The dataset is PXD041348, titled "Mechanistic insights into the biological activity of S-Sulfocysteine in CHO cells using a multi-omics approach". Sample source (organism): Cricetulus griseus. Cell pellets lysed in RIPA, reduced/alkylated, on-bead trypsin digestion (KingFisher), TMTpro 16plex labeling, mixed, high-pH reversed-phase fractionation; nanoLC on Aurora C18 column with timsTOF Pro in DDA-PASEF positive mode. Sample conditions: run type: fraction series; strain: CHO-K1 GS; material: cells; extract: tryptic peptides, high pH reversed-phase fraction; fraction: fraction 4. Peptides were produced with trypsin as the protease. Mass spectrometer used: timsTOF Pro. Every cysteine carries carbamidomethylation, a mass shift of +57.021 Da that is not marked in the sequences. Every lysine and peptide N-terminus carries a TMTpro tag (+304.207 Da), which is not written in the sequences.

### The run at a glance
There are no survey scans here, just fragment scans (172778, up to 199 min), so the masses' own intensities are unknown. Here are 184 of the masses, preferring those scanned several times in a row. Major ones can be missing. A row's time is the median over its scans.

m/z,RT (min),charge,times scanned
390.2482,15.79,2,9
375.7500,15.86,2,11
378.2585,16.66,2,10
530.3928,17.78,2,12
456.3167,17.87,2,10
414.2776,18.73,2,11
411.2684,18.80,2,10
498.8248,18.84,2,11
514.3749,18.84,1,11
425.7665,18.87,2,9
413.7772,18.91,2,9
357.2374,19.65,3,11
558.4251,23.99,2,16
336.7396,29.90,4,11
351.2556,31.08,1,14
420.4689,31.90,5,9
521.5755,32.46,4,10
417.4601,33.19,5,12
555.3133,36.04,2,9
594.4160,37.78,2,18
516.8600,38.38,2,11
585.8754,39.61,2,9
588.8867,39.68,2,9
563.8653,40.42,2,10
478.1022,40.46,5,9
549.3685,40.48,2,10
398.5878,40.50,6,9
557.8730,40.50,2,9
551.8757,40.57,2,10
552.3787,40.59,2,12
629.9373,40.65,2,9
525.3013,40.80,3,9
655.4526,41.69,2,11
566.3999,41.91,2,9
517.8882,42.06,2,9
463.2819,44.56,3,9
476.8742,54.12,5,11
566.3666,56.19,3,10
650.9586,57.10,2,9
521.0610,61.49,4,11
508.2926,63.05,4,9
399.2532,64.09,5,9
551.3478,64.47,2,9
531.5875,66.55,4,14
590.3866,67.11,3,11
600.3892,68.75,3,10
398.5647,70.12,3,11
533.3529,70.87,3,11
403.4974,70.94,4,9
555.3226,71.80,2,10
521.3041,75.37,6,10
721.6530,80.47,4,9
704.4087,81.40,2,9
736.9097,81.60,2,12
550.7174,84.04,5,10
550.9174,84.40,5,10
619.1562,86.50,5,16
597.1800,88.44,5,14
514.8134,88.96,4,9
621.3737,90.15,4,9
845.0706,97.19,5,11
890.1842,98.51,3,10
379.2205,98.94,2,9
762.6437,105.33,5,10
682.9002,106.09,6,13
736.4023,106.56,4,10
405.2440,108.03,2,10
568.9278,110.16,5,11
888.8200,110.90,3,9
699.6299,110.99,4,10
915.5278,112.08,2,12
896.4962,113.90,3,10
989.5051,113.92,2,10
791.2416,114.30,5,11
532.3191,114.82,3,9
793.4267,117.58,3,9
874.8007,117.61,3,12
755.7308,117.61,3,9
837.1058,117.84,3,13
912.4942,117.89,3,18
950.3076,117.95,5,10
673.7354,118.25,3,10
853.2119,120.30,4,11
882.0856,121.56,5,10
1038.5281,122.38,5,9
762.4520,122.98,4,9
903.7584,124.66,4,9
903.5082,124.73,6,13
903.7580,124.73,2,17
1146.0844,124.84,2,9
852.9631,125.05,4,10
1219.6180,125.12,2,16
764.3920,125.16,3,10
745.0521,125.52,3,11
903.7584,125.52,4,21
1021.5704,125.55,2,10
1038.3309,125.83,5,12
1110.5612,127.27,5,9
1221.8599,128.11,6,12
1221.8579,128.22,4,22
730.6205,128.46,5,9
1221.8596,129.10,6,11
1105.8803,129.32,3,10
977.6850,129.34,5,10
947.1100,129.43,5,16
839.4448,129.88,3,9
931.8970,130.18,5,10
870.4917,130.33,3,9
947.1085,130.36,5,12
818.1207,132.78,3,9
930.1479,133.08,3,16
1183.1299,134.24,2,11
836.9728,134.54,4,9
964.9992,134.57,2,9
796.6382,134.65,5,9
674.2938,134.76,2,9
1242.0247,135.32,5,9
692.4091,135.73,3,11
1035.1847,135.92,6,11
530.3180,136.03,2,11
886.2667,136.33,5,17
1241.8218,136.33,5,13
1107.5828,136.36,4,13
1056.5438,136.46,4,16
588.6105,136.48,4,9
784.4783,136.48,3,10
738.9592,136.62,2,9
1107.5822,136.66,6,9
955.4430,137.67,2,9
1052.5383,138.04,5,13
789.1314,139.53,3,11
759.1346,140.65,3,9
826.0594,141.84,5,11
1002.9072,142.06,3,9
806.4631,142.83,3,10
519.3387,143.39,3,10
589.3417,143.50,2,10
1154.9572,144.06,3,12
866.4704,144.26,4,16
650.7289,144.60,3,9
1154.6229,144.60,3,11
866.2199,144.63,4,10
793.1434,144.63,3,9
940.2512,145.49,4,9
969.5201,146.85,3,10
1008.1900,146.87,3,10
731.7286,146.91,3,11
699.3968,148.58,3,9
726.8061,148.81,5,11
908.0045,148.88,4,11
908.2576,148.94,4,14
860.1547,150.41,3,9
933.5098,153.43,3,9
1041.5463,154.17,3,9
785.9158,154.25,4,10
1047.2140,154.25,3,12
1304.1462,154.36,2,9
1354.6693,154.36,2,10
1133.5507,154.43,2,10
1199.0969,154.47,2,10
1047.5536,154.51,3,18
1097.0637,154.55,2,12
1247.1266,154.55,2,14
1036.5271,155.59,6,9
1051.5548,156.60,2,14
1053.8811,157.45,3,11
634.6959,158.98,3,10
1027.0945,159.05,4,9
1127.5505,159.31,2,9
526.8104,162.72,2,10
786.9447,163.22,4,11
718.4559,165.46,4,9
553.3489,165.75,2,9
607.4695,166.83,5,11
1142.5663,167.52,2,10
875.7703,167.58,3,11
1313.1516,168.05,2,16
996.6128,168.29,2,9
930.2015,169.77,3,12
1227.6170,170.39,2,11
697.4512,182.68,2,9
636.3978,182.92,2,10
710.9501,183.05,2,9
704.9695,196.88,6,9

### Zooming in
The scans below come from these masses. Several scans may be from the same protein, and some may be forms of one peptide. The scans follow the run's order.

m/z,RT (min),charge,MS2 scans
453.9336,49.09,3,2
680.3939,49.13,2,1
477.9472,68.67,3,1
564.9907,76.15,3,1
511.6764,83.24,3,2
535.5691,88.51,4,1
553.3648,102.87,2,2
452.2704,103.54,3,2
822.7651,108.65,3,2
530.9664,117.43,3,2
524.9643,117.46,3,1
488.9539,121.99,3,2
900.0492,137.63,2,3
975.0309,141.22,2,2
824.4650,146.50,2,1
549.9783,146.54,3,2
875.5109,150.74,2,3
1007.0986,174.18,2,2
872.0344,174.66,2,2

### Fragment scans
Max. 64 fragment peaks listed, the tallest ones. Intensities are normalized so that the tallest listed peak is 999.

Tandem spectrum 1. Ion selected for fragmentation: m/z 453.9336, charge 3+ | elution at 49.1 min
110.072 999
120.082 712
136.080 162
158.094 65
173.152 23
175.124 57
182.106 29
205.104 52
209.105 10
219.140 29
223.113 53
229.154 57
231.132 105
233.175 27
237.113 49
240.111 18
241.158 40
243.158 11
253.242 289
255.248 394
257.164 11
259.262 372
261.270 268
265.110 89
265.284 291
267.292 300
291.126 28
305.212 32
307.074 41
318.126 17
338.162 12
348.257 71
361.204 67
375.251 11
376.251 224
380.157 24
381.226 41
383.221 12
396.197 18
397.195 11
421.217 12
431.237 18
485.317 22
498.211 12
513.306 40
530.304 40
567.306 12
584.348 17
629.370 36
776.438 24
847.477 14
Possible identities:
1. AHAFVVQQR - 99%
Annotated peaks:
110.07 imm H
120.08 imm F
158.09 y1-NH3+
209.11 int(HA)
257.16 b2++
305.21 tag ion
348.26 a1+
376.25 b1+
431.24 y3+
485.32 a2+
513.31 b2+
530.30 y4+
584.35 b3+
629.37 y5+
776.44 y6+
847.48 y7+

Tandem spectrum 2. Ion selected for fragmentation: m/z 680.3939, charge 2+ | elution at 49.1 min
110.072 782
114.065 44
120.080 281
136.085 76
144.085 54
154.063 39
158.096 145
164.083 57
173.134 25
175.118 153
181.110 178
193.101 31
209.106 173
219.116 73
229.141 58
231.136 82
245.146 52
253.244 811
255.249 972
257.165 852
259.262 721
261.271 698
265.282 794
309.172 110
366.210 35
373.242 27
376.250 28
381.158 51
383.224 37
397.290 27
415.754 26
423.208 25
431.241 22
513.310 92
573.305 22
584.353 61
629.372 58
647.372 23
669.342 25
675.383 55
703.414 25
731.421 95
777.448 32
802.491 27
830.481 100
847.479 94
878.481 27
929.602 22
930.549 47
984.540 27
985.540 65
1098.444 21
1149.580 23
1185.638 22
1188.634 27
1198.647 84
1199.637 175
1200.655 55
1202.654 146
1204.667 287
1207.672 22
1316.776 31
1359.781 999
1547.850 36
Same neutral mass as scan 1, in a different charge state and at about the same time. Shared peaks include that scan's b1+, b2+, b3+, y3+, y5+ and y7+.
Possible identities:
1. AHAFVVQQR - 99%
Annotated peaks:
110.07 imm H
120.08 imm F
175.12 y1+
366.21 b4++
376.25 b1+
415.75 b5++
431.24 y3+
513.31 b2+
584.35 b3+
629.37 y5+
731.42 b4+
802.49 a5+
830.48 b5+
847.48 y7+
984.54 y8+
1359.78 prec+

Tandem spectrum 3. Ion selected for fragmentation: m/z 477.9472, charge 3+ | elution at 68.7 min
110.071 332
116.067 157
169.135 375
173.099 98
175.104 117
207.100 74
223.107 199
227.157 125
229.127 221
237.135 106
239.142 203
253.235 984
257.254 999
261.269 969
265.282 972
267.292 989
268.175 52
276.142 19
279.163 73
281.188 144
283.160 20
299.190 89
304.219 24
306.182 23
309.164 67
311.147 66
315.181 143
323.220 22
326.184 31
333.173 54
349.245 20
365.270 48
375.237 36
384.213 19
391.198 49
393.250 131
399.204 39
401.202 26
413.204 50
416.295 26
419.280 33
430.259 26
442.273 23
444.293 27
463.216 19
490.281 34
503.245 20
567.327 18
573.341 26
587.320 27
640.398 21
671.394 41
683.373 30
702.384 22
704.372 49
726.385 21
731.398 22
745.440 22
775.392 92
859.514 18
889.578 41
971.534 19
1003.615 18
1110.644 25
Possible identities:
1. RPVAMVMPAR - 90%
Annotated peaks:
229.13 y2-NH3+
326.18 y3-NH3+
430.26 b5++
640.40 b3-NH3+
704.37 y6+
775.39 y7+
859.51 b5+
971.53 y9+

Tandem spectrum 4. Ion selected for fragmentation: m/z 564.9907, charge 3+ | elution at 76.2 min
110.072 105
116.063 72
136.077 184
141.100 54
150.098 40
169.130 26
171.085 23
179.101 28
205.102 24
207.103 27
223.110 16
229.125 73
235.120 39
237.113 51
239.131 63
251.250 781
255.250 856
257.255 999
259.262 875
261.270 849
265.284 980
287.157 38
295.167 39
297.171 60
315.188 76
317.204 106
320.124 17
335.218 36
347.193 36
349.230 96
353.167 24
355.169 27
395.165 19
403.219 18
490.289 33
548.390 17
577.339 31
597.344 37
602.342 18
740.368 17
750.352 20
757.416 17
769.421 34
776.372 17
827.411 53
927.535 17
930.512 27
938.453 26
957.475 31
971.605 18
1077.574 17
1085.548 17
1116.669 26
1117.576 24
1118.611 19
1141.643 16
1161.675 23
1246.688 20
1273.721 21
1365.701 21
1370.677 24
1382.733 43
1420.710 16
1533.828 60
Possible identities:
1. KESYSALMR - 90%
Annotated peaks:
136.08 imm Y
490.29 y4+
602.34 b5++
740.37 y6+
827.41 y7+
938.45 y8-H2O+
1116.67 b4+

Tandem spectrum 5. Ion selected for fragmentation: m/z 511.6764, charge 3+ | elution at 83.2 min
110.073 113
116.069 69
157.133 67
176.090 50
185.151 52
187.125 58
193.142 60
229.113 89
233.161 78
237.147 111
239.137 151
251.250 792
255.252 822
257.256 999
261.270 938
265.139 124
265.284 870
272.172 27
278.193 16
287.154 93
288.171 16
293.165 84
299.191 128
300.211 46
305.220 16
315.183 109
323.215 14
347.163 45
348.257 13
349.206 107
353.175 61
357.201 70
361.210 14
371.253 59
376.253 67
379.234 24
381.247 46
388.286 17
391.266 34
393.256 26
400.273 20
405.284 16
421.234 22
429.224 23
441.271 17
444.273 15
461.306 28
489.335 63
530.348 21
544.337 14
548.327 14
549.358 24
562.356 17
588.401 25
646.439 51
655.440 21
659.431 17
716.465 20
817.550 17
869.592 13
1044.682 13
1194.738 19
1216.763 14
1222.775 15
Possible identities:
1. AIVQLKPR - 90%
Annotated peaks:
272.17 y2+
348.26 a1+
376.25 b1+
489.34 b2+
588.40 b3+
716.47 b4+
817.55 y4+
1044.68 y6+

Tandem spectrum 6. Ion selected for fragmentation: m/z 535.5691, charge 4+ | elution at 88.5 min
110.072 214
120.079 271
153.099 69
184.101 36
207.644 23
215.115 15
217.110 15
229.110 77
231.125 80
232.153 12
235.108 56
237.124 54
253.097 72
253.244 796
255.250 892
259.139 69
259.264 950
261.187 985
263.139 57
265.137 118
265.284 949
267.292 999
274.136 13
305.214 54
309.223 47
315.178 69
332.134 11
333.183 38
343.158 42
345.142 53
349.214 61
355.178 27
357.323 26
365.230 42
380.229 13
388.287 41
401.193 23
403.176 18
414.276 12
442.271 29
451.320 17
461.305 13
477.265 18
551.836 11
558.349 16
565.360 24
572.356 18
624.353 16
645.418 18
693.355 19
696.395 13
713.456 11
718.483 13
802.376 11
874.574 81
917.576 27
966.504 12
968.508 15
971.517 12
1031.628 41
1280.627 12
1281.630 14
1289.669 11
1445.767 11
Possible identities:
1. HKPMLIDMNK - 90%
Annotated peaks:
110.07 imm H
305.21 tag ion
414.28 a1+
442.27 b1+
451.32 y1+
551.84 b4++
565.36 y2+
696.40 y3+
874.57 b2+

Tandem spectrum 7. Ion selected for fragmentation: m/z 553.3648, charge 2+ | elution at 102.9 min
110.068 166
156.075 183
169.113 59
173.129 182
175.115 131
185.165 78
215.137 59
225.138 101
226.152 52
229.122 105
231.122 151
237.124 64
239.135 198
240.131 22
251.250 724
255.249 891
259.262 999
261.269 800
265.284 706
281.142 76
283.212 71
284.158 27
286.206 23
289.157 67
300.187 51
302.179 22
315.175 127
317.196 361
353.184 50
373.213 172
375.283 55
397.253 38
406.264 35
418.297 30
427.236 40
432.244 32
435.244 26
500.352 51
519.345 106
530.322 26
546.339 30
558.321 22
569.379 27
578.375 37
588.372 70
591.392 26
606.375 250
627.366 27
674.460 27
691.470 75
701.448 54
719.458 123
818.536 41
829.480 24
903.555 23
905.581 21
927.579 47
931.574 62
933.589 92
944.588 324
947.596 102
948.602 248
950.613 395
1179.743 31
Possible identities:
1. TISLVIR - 90%
Annotated peaks:
406.26 b1+
500.35 y4+
519.35 b2+
569.38 y5-H2O+
578.38 a3+
588.37 b3-H2O+
606.38 b3+
701.45 b4-H2O+
719.46 b4+
818.54 b5+

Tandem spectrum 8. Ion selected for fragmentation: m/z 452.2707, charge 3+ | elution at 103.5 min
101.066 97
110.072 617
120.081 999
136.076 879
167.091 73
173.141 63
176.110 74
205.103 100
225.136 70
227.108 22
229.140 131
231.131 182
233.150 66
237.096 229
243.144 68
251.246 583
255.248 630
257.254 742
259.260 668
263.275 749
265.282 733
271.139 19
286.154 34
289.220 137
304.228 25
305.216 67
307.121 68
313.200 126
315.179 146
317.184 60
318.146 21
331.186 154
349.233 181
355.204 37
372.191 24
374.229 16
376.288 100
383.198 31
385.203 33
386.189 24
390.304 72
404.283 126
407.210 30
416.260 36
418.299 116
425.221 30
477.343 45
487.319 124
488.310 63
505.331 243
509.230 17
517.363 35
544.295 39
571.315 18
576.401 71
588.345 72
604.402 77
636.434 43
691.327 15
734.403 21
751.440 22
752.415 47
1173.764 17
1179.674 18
Possible identities:
1. LSVYTALQR - 95%
Annotated peaks:
136.08 imm Y
286.15 y2-NH3+
305.22 tag ion
390.30 a1+
416.26 y3+
418.30 b1+
477.34 a2+
487.32 b2-H2O+
505.33 b2+
571.32 y5-NH3+
576.40 a3+
588.35 y5+
604.40 b3+

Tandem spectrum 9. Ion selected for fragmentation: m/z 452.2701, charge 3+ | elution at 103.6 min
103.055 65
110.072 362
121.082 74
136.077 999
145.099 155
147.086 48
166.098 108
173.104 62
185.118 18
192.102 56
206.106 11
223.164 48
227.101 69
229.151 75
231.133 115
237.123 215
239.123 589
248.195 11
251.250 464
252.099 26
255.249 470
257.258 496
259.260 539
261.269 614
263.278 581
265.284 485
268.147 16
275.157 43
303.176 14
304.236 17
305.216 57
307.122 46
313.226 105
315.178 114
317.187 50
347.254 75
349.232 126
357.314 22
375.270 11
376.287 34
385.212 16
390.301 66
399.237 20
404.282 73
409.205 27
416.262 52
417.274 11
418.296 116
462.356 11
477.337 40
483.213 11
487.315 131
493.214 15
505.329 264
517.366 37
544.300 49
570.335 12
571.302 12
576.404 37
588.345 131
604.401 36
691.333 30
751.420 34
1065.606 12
The same precursor as scan 8 and at about the same time. Recurring here: scan 8's b1+, b2+, b3+, y3+ and y5+.
Possible identities:
1. LSVYTALQR - 99%
Annotated peaks:
136.08 imm Y
303.18 y2+
305.22 tag ion
390.30 a1+
399.24 y3-NH3+
416.26 y3+
418.30 b1+
477.34 a2+
487.32 b2-H2O+
505.33 b2+
570.34 y5-H2O+
576.40 a3+
588.35 y5+
604.40 b3+
751.42 y6+

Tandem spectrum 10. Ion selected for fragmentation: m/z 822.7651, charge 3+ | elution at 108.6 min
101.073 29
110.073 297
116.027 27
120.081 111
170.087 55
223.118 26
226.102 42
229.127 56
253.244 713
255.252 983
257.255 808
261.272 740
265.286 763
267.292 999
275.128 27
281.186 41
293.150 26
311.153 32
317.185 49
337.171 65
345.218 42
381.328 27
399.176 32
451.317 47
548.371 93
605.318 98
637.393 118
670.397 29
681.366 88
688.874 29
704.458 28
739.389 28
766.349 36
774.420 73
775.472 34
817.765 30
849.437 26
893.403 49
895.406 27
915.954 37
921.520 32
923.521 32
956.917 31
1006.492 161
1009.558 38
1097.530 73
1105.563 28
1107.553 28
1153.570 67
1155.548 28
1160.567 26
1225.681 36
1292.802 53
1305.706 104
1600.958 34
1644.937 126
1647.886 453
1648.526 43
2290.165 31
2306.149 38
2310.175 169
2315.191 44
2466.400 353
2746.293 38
Possible identities:
1. GDQCQLVGPAQSFHWK - 90%
Annotated peaks:
110.07 imm H
120.08 imm F
451.32 y1+
605.32 b3+
637.39 y2+
681.37 y9++
893.40 b5+
921.52 y4+
1006.49 b6+
1105.56 b7+

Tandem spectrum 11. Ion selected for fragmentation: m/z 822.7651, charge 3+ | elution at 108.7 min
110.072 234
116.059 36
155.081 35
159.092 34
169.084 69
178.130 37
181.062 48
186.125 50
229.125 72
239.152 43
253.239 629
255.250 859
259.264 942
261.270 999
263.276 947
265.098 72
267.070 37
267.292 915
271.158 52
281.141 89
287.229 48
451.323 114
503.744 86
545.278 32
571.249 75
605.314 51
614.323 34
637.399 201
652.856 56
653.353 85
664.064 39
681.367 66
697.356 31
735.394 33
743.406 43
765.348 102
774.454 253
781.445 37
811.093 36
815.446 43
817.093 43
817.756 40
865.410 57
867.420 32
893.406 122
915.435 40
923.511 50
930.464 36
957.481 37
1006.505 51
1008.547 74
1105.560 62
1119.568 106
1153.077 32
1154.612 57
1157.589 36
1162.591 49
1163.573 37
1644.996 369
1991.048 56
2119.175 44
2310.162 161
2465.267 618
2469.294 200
The same precursor as scan 10 and at about the same time. Shared peaks include that scan's b3+, b5+, b6+, b7+, y1+, y2+ and y9++.
Possible identities:
1. GDQCQLVGPAQSFHWK - 99%
Annotated peaks:
110.07 imm H
159.09 imm W
451.32 y1+
605.31 b3+
637.40 y2+
652.86 y8++
653.35 y8++ 13C
681.37 y9++
765.35 b4+
774.45 y3+
817.09 prec-NH3+++
865.41 a5+
893.41 b5+
915.44 b14++
1006.51 b6+
1008.55 y5+
1105.56 b7+
1162.59 b8+

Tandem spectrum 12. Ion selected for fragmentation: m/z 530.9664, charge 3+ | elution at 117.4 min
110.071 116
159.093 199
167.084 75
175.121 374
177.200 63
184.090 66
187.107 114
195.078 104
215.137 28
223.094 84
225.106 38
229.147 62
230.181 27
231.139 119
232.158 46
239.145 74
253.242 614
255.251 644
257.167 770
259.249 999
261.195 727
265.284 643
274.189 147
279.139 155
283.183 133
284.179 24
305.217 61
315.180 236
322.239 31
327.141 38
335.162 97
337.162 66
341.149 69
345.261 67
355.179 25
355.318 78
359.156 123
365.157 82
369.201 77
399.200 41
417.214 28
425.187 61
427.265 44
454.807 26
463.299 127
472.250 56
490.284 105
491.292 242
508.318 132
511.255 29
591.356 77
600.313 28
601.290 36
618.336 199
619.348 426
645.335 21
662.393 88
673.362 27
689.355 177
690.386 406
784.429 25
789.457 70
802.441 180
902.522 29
Possible identities:
1. WQAVLAQTDVR - 99%
Annotated peaks:
159.09 imm W
175.12 y1+
274.19 y2+
463.30 a1+
472.25 y4-H2O+
491.29 b1+
591.36 a2+
600.31 y5-H2O+
601.29 y5-NH3+
619.35 b2+
662.39 a3+
673.36 b3-NH3+
689.36 y6+
690.39 b3+
784.43 y7-H2O+
789.46 b4+
802.44 y7+

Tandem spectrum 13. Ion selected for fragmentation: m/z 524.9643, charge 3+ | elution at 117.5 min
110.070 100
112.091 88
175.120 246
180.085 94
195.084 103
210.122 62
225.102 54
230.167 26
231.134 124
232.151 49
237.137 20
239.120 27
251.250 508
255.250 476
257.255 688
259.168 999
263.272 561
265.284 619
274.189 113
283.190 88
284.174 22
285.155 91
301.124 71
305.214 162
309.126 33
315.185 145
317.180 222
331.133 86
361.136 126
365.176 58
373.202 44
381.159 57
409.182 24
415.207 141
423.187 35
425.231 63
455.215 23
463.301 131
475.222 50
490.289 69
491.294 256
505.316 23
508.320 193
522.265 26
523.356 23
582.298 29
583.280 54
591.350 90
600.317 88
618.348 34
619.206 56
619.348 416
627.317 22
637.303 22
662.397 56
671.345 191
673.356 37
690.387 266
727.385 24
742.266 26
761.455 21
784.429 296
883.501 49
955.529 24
Compared with scan 12, the neutral mass is about 18.01 Da lighter. The peaks in common include that scan's b1+, b2+, b3+, y1+ and y2+. Shifted by that mass: scan 12's y6+ to 671.35, y7+ to 784.43.
Possible identities:
1. WQAVLAQT[-18.0106]DVR - 60%
2. WQAVLAQTD[-18.0106]VR - 30%
Annotated peaks for the leading candidate:
175.12 y1+
274.19 y2+
305.21 tag ion
463.30 a1+
491.29 b1+
582.30 y5-H2O+
583.28 y5-NH3+
591.35 a2+
600.32 y5+
619.35 b2+
662.40 a3+
671.35 y6+
673.36 b3-NH3+
690.39 b3+
784.43 y7+
883.50 y8+

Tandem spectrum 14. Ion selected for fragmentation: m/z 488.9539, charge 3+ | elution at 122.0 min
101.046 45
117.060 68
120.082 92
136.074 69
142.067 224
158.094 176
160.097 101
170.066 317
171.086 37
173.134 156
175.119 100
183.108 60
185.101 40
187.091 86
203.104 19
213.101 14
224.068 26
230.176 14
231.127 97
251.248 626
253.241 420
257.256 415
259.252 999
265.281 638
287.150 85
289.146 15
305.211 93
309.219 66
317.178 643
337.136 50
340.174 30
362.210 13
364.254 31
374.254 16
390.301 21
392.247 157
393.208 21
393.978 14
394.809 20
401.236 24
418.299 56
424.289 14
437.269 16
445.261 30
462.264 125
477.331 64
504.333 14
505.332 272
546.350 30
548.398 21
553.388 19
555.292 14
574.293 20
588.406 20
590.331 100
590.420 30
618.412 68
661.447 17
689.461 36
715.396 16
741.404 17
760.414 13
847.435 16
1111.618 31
Possible identities:
1. SLLAWQSLSR - 99%
Annotated peaks:
158.09 y1-NH3+
175.12 y1+
287.15 y5-NH3++
364.25 a1+
392.25 b1+
462.26 y4+
477.33 a2+
505.33 b2+
590.33 y5+
590.42 a3+
618.41 b3+
689.46 b4+
847.44 y7+

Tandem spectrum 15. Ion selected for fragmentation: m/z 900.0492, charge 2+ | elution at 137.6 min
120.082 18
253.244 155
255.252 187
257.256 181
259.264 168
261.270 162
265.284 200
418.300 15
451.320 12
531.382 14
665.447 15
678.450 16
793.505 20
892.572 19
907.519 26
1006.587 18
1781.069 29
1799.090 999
Possible identities:
1. LLFNDVQTLK - 90%
Annotated peaks:
120.08 imm F
418.30 b1+
451.32 y1+
531.38 b2+
665.45 y3+
678.45 b3+
793.51 y4+
892.57 y5+
907.52 b5+
1006.59 b6+
1799.09 prec+

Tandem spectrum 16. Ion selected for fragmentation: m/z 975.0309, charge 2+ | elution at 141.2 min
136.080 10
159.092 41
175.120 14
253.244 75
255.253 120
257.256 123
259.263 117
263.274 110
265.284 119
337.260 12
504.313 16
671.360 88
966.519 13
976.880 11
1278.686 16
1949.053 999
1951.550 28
Possible identities:
1. AQAASGFLLDPVWNR - 60%
2. something else - 40%
Annotated peaks:
159.09 imm W
175.12 y1+
504.31 b2+
671.36 y5+
966.52 prec-NH3++
1278.69 b10+
1949.05 prec+

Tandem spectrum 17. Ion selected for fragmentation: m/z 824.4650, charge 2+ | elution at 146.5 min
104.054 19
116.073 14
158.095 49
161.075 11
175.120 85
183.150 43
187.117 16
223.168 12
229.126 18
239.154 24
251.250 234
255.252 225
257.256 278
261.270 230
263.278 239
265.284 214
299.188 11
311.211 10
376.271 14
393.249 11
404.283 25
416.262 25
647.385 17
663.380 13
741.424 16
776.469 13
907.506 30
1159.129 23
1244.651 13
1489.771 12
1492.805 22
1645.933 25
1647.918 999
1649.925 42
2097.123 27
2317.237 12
Possible identities:
1. VAGMLMPLDQLR - 90%
Annotated peaks:
104.05 imm M
158.10 y1-NH3+
175.12 y1+
404.28 b1+
416.26 y3+
663.38 b4+
741.42 y6+
776.47 b5+
907.51 b6+
1244.65 y11+
1647.92 prec+

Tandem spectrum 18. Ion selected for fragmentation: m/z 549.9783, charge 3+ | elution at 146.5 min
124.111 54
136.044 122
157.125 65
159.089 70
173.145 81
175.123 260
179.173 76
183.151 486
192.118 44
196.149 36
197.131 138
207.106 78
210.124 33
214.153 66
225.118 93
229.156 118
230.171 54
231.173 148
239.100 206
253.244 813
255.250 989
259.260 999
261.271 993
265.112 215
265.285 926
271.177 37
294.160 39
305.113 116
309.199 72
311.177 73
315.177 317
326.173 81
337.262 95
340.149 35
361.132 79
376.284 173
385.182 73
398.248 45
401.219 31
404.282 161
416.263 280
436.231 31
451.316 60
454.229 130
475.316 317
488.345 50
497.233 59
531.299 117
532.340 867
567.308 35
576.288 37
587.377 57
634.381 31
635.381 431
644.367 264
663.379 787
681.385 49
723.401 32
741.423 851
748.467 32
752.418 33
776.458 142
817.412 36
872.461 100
Same neutral mass as scan 17, at another charge and at about the same time. The peaks in common include scan 17's b1+, b4+, b5+, y3+ and y6+.
Possible identities:
1. VAGMLMPLDQLR - 99%
Annotated peaks:
271.18 y2-NH3+
376.28 a1+
398.25 y3-H2O+
404.28 b1+
416.26 y3+
454.23 int(PLDQ)
475.32 b2+
532.34 b3+
567.31 int(PLDQL)
635.38 a4+
644.37 y5+
663.38 b4+
723.40 y6-H2O+
741.42 y6+
748.47 a5+
776.46 b5+
872.46 y7+

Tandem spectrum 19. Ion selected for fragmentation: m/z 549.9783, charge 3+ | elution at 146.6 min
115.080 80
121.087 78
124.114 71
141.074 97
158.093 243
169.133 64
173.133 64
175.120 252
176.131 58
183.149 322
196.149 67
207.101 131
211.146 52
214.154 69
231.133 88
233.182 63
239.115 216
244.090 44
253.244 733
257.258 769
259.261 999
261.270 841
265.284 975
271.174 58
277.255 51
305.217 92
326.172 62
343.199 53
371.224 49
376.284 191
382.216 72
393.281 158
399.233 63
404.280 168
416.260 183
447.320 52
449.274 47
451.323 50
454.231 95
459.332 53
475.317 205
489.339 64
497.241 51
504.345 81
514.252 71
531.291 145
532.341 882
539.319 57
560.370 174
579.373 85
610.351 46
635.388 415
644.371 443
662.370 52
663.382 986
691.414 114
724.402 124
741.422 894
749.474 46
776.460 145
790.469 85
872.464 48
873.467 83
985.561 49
Same precursor as scan 18 and at about the same time. Recurring here: that scan's b2+, b3+, b4+, b5+, y3+, y5+, y6+ and y7+.
Possible identities:
1. VAGMLMPLDQLR - 99%
Annotated peaks:
158.09 y1-NH3+
175.12 y1+
271.17 y2-NH3+
326.17 int(PLD)
376.28 a1+
399.23 y3-NH3+
404.28 b1+
416.26 y3+
447.32 a2+
454.23 int(PLDQ)
475.32 b2+
504.35 a3+
514.25 y4-NH3+
531.29 y4+
532.34 b3+
635.39 a4+
644.37 y5+
663.38 b4+
724.40 y6-NH3+
741.42 y6+
776.46 b5+
872.46 y7+
985.56 y8+

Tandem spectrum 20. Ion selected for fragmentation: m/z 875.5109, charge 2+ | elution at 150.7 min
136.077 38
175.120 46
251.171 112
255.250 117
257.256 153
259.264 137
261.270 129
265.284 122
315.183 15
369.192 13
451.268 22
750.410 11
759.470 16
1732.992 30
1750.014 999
Possible identities:
1. LQNVQIALDYLR - 90%
Annotated peaks:
136.08 imm Y
175.12 y1+
451.27 y3+
750.41 y6+
759.47 b4+
1750.01 prec+

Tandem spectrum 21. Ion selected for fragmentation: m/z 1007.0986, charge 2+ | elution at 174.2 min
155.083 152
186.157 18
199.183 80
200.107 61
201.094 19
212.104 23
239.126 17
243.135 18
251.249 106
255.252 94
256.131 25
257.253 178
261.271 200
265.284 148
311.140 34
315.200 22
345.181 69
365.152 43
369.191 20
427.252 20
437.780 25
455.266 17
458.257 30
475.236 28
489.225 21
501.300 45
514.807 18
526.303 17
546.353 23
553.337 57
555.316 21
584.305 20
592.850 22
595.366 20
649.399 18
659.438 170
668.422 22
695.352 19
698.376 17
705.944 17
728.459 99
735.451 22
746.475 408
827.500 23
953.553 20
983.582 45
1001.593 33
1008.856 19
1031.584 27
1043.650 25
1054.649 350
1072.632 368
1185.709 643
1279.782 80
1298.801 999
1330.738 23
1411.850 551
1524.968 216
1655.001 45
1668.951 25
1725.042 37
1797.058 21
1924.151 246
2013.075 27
Possible identities:
1. QLLSPGTALILLEAQAA - 99%
Annotated peaks:
155.08 int(PG)
243.14 int(LE)
256.13 int(PGT)
427.25 int(LLEA)
489.23 y5+
546.35 b2+
553.34 int(PGTALI)
584.31 y6-H2O+
659.44 b3+
698.38 y7-NH3+
728.46 b4-H2O+
746.48 b4+
983.58 b7-H2O+
1001.59 b7+
1072.63 b8+
1185.71 b9+
1298.80 b10+
1524.97 b12+
1725.04 b14+
1924.15 b16+

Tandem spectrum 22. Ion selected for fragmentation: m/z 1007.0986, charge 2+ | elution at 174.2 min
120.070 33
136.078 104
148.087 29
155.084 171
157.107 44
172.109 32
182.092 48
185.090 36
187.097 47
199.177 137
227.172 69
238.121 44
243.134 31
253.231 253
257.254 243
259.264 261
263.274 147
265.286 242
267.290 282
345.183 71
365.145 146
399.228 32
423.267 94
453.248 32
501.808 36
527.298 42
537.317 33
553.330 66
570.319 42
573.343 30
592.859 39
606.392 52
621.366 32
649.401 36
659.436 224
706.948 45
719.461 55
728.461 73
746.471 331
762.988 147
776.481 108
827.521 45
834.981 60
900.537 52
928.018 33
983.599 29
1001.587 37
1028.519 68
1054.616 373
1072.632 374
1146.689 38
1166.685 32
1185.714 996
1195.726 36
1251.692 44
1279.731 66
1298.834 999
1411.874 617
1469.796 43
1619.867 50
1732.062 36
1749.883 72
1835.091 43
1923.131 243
Same precursor as scan 21 and at about the same time. Shared peaks include that scan's b3+, b4+, b7+, b8+ and b9+.
Possible identities:
1. QLLSPGTALILLEAQAA - 75%
2. something else - 25%
Annotated peaks:
553.33 int(PGTALI)
659.44 b3+
728.46 b4-H2O+
746.47 b4+
900.54 b6+
983.60 b7-H2O+
1001.59 b7+
1054.62 b8-H2O+
1072.63 b8+
1185.71 b9+
1411.87 b11+
1835.09 b15-H2O+

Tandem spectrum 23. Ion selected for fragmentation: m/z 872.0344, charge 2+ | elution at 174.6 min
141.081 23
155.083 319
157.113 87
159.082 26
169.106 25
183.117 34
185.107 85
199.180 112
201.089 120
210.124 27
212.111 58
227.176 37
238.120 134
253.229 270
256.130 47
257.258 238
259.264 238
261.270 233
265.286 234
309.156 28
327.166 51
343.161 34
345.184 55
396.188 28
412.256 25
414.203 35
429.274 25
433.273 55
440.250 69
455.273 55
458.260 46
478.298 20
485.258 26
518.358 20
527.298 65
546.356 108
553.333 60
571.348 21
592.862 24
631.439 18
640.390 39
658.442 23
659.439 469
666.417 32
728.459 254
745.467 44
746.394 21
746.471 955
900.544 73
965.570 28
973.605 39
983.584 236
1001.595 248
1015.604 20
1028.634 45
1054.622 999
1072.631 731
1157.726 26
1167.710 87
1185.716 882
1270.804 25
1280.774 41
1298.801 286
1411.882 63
Compared with scan 21, this peptide measures about 270.13 Da lighter. Shared peaks include scan 21's b2+, b3+, b4+, b7+, b8+, b9+ and b10+.
Possible identities:
1. QLLSPGTALILLEA - 99%
Annotated peaks:
155.08 int(PG)
199.18 int(LL-CO)
201.09 y2-H2O+
227.18 int(LL)
238.12 int(PGT-H2O)
256.13 int(PGT)
327.17 int(PGTA)
343.16 int(SPGT)
433.27 b1+
440.25 int(PGTAL)
518.36 a2+
546.36 b2+
553.33 int(PGTALI)
631.44 a3+
659.44 b3+
728.46 b4-H2O+
746.47 b4+
900.54 b6+
973.61 a7+
983.58 b7-H2O+
1001.60 b7+
1054.62 b8-H2O+
1072.63 b8+
1157.73 a9+
1167.71 b9-H2O+
1185.72 b9+
1270.80 a10+
1298.80 b10+
1411.88 b11+

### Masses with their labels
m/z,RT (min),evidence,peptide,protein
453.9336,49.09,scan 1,AHAFVVQQR,Plectin (A0A8C2MMF7)
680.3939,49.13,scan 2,AHAFVVQQR,Plectin (A0A8C2MMF7)
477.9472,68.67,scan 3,RPVAMVMPAR,Plectin (A0A8C2MMF7)
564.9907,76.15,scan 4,KESYSALMR,Plectin (A0A8C2MMF7)
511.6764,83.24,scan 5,AIVQLKPR,Plectin (A0A8C2MMF7)
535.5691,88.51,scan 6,HKPMLIDMNK,Plectin (A0A8C2MMF7)
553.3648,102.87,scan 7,TISLVIR,Plectin (A0A8C2MMF7)
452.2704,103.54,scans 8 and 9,LSVYTALQR,Plectin (A0A8C2MMF7)
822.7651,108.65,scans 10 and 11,GDQCQLVGPAQSFHWK,Plectin (A0A8C2MMF7)
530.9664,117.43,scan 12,WQAVLAQTDVR,Plectin (A0A8C2MMF7)
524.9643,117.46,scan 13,WQAVLAQT[-18.0106]DVR (site uncertain),Plectin (A0A8C2MMF7)
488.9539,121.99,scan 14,SLLAWQSLSR,Plectin (A0A8C2MMF7)
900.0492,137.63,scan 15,LLFNDVQTLK,Plectin (A0A8C2MMF7)
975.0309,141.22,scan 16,AQAASGFLLDPVWNR (uncertain),"Plectin (A0A8C2MMF7), if the peptide is right"
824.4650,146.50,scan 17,VAGMLMPLDQLR,Plectin (A0A8C2MMF7)
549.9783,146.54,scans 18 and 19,VAGMLMPLDQLR,Plectin (A0A8C2MMF7)
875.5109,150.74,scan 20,LQNVQIALDYLR,Plectin (A0A8C2MMF7)
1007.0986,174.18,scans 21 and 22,QLLSPGTALILLEAQAA,Plectin (A0A8C2MMF7)
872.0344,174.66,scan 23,QLLSPGTALILLEA,Plectin (A0A8C2MMF7)

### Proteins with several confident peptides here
- Scans 1, 2, 3, 4, 5, 6, 7, 8, 9, 10, 11, 12, 13, 14, 15, 17, 18, 19, 20, 21 and 23: 15 peptides of Plectin (LOC113834516, A0A8C2MMF7). These scans cover residues 2-13, 102-111, 248-259, 348-357, 599-608, 800-808, 935-942, 970-985, 1037-1046, 1235-1241, 1333-1343, 2198-2206 and 2855-2880 of its 4692 residues. Scans 16 and 22 may belong here too.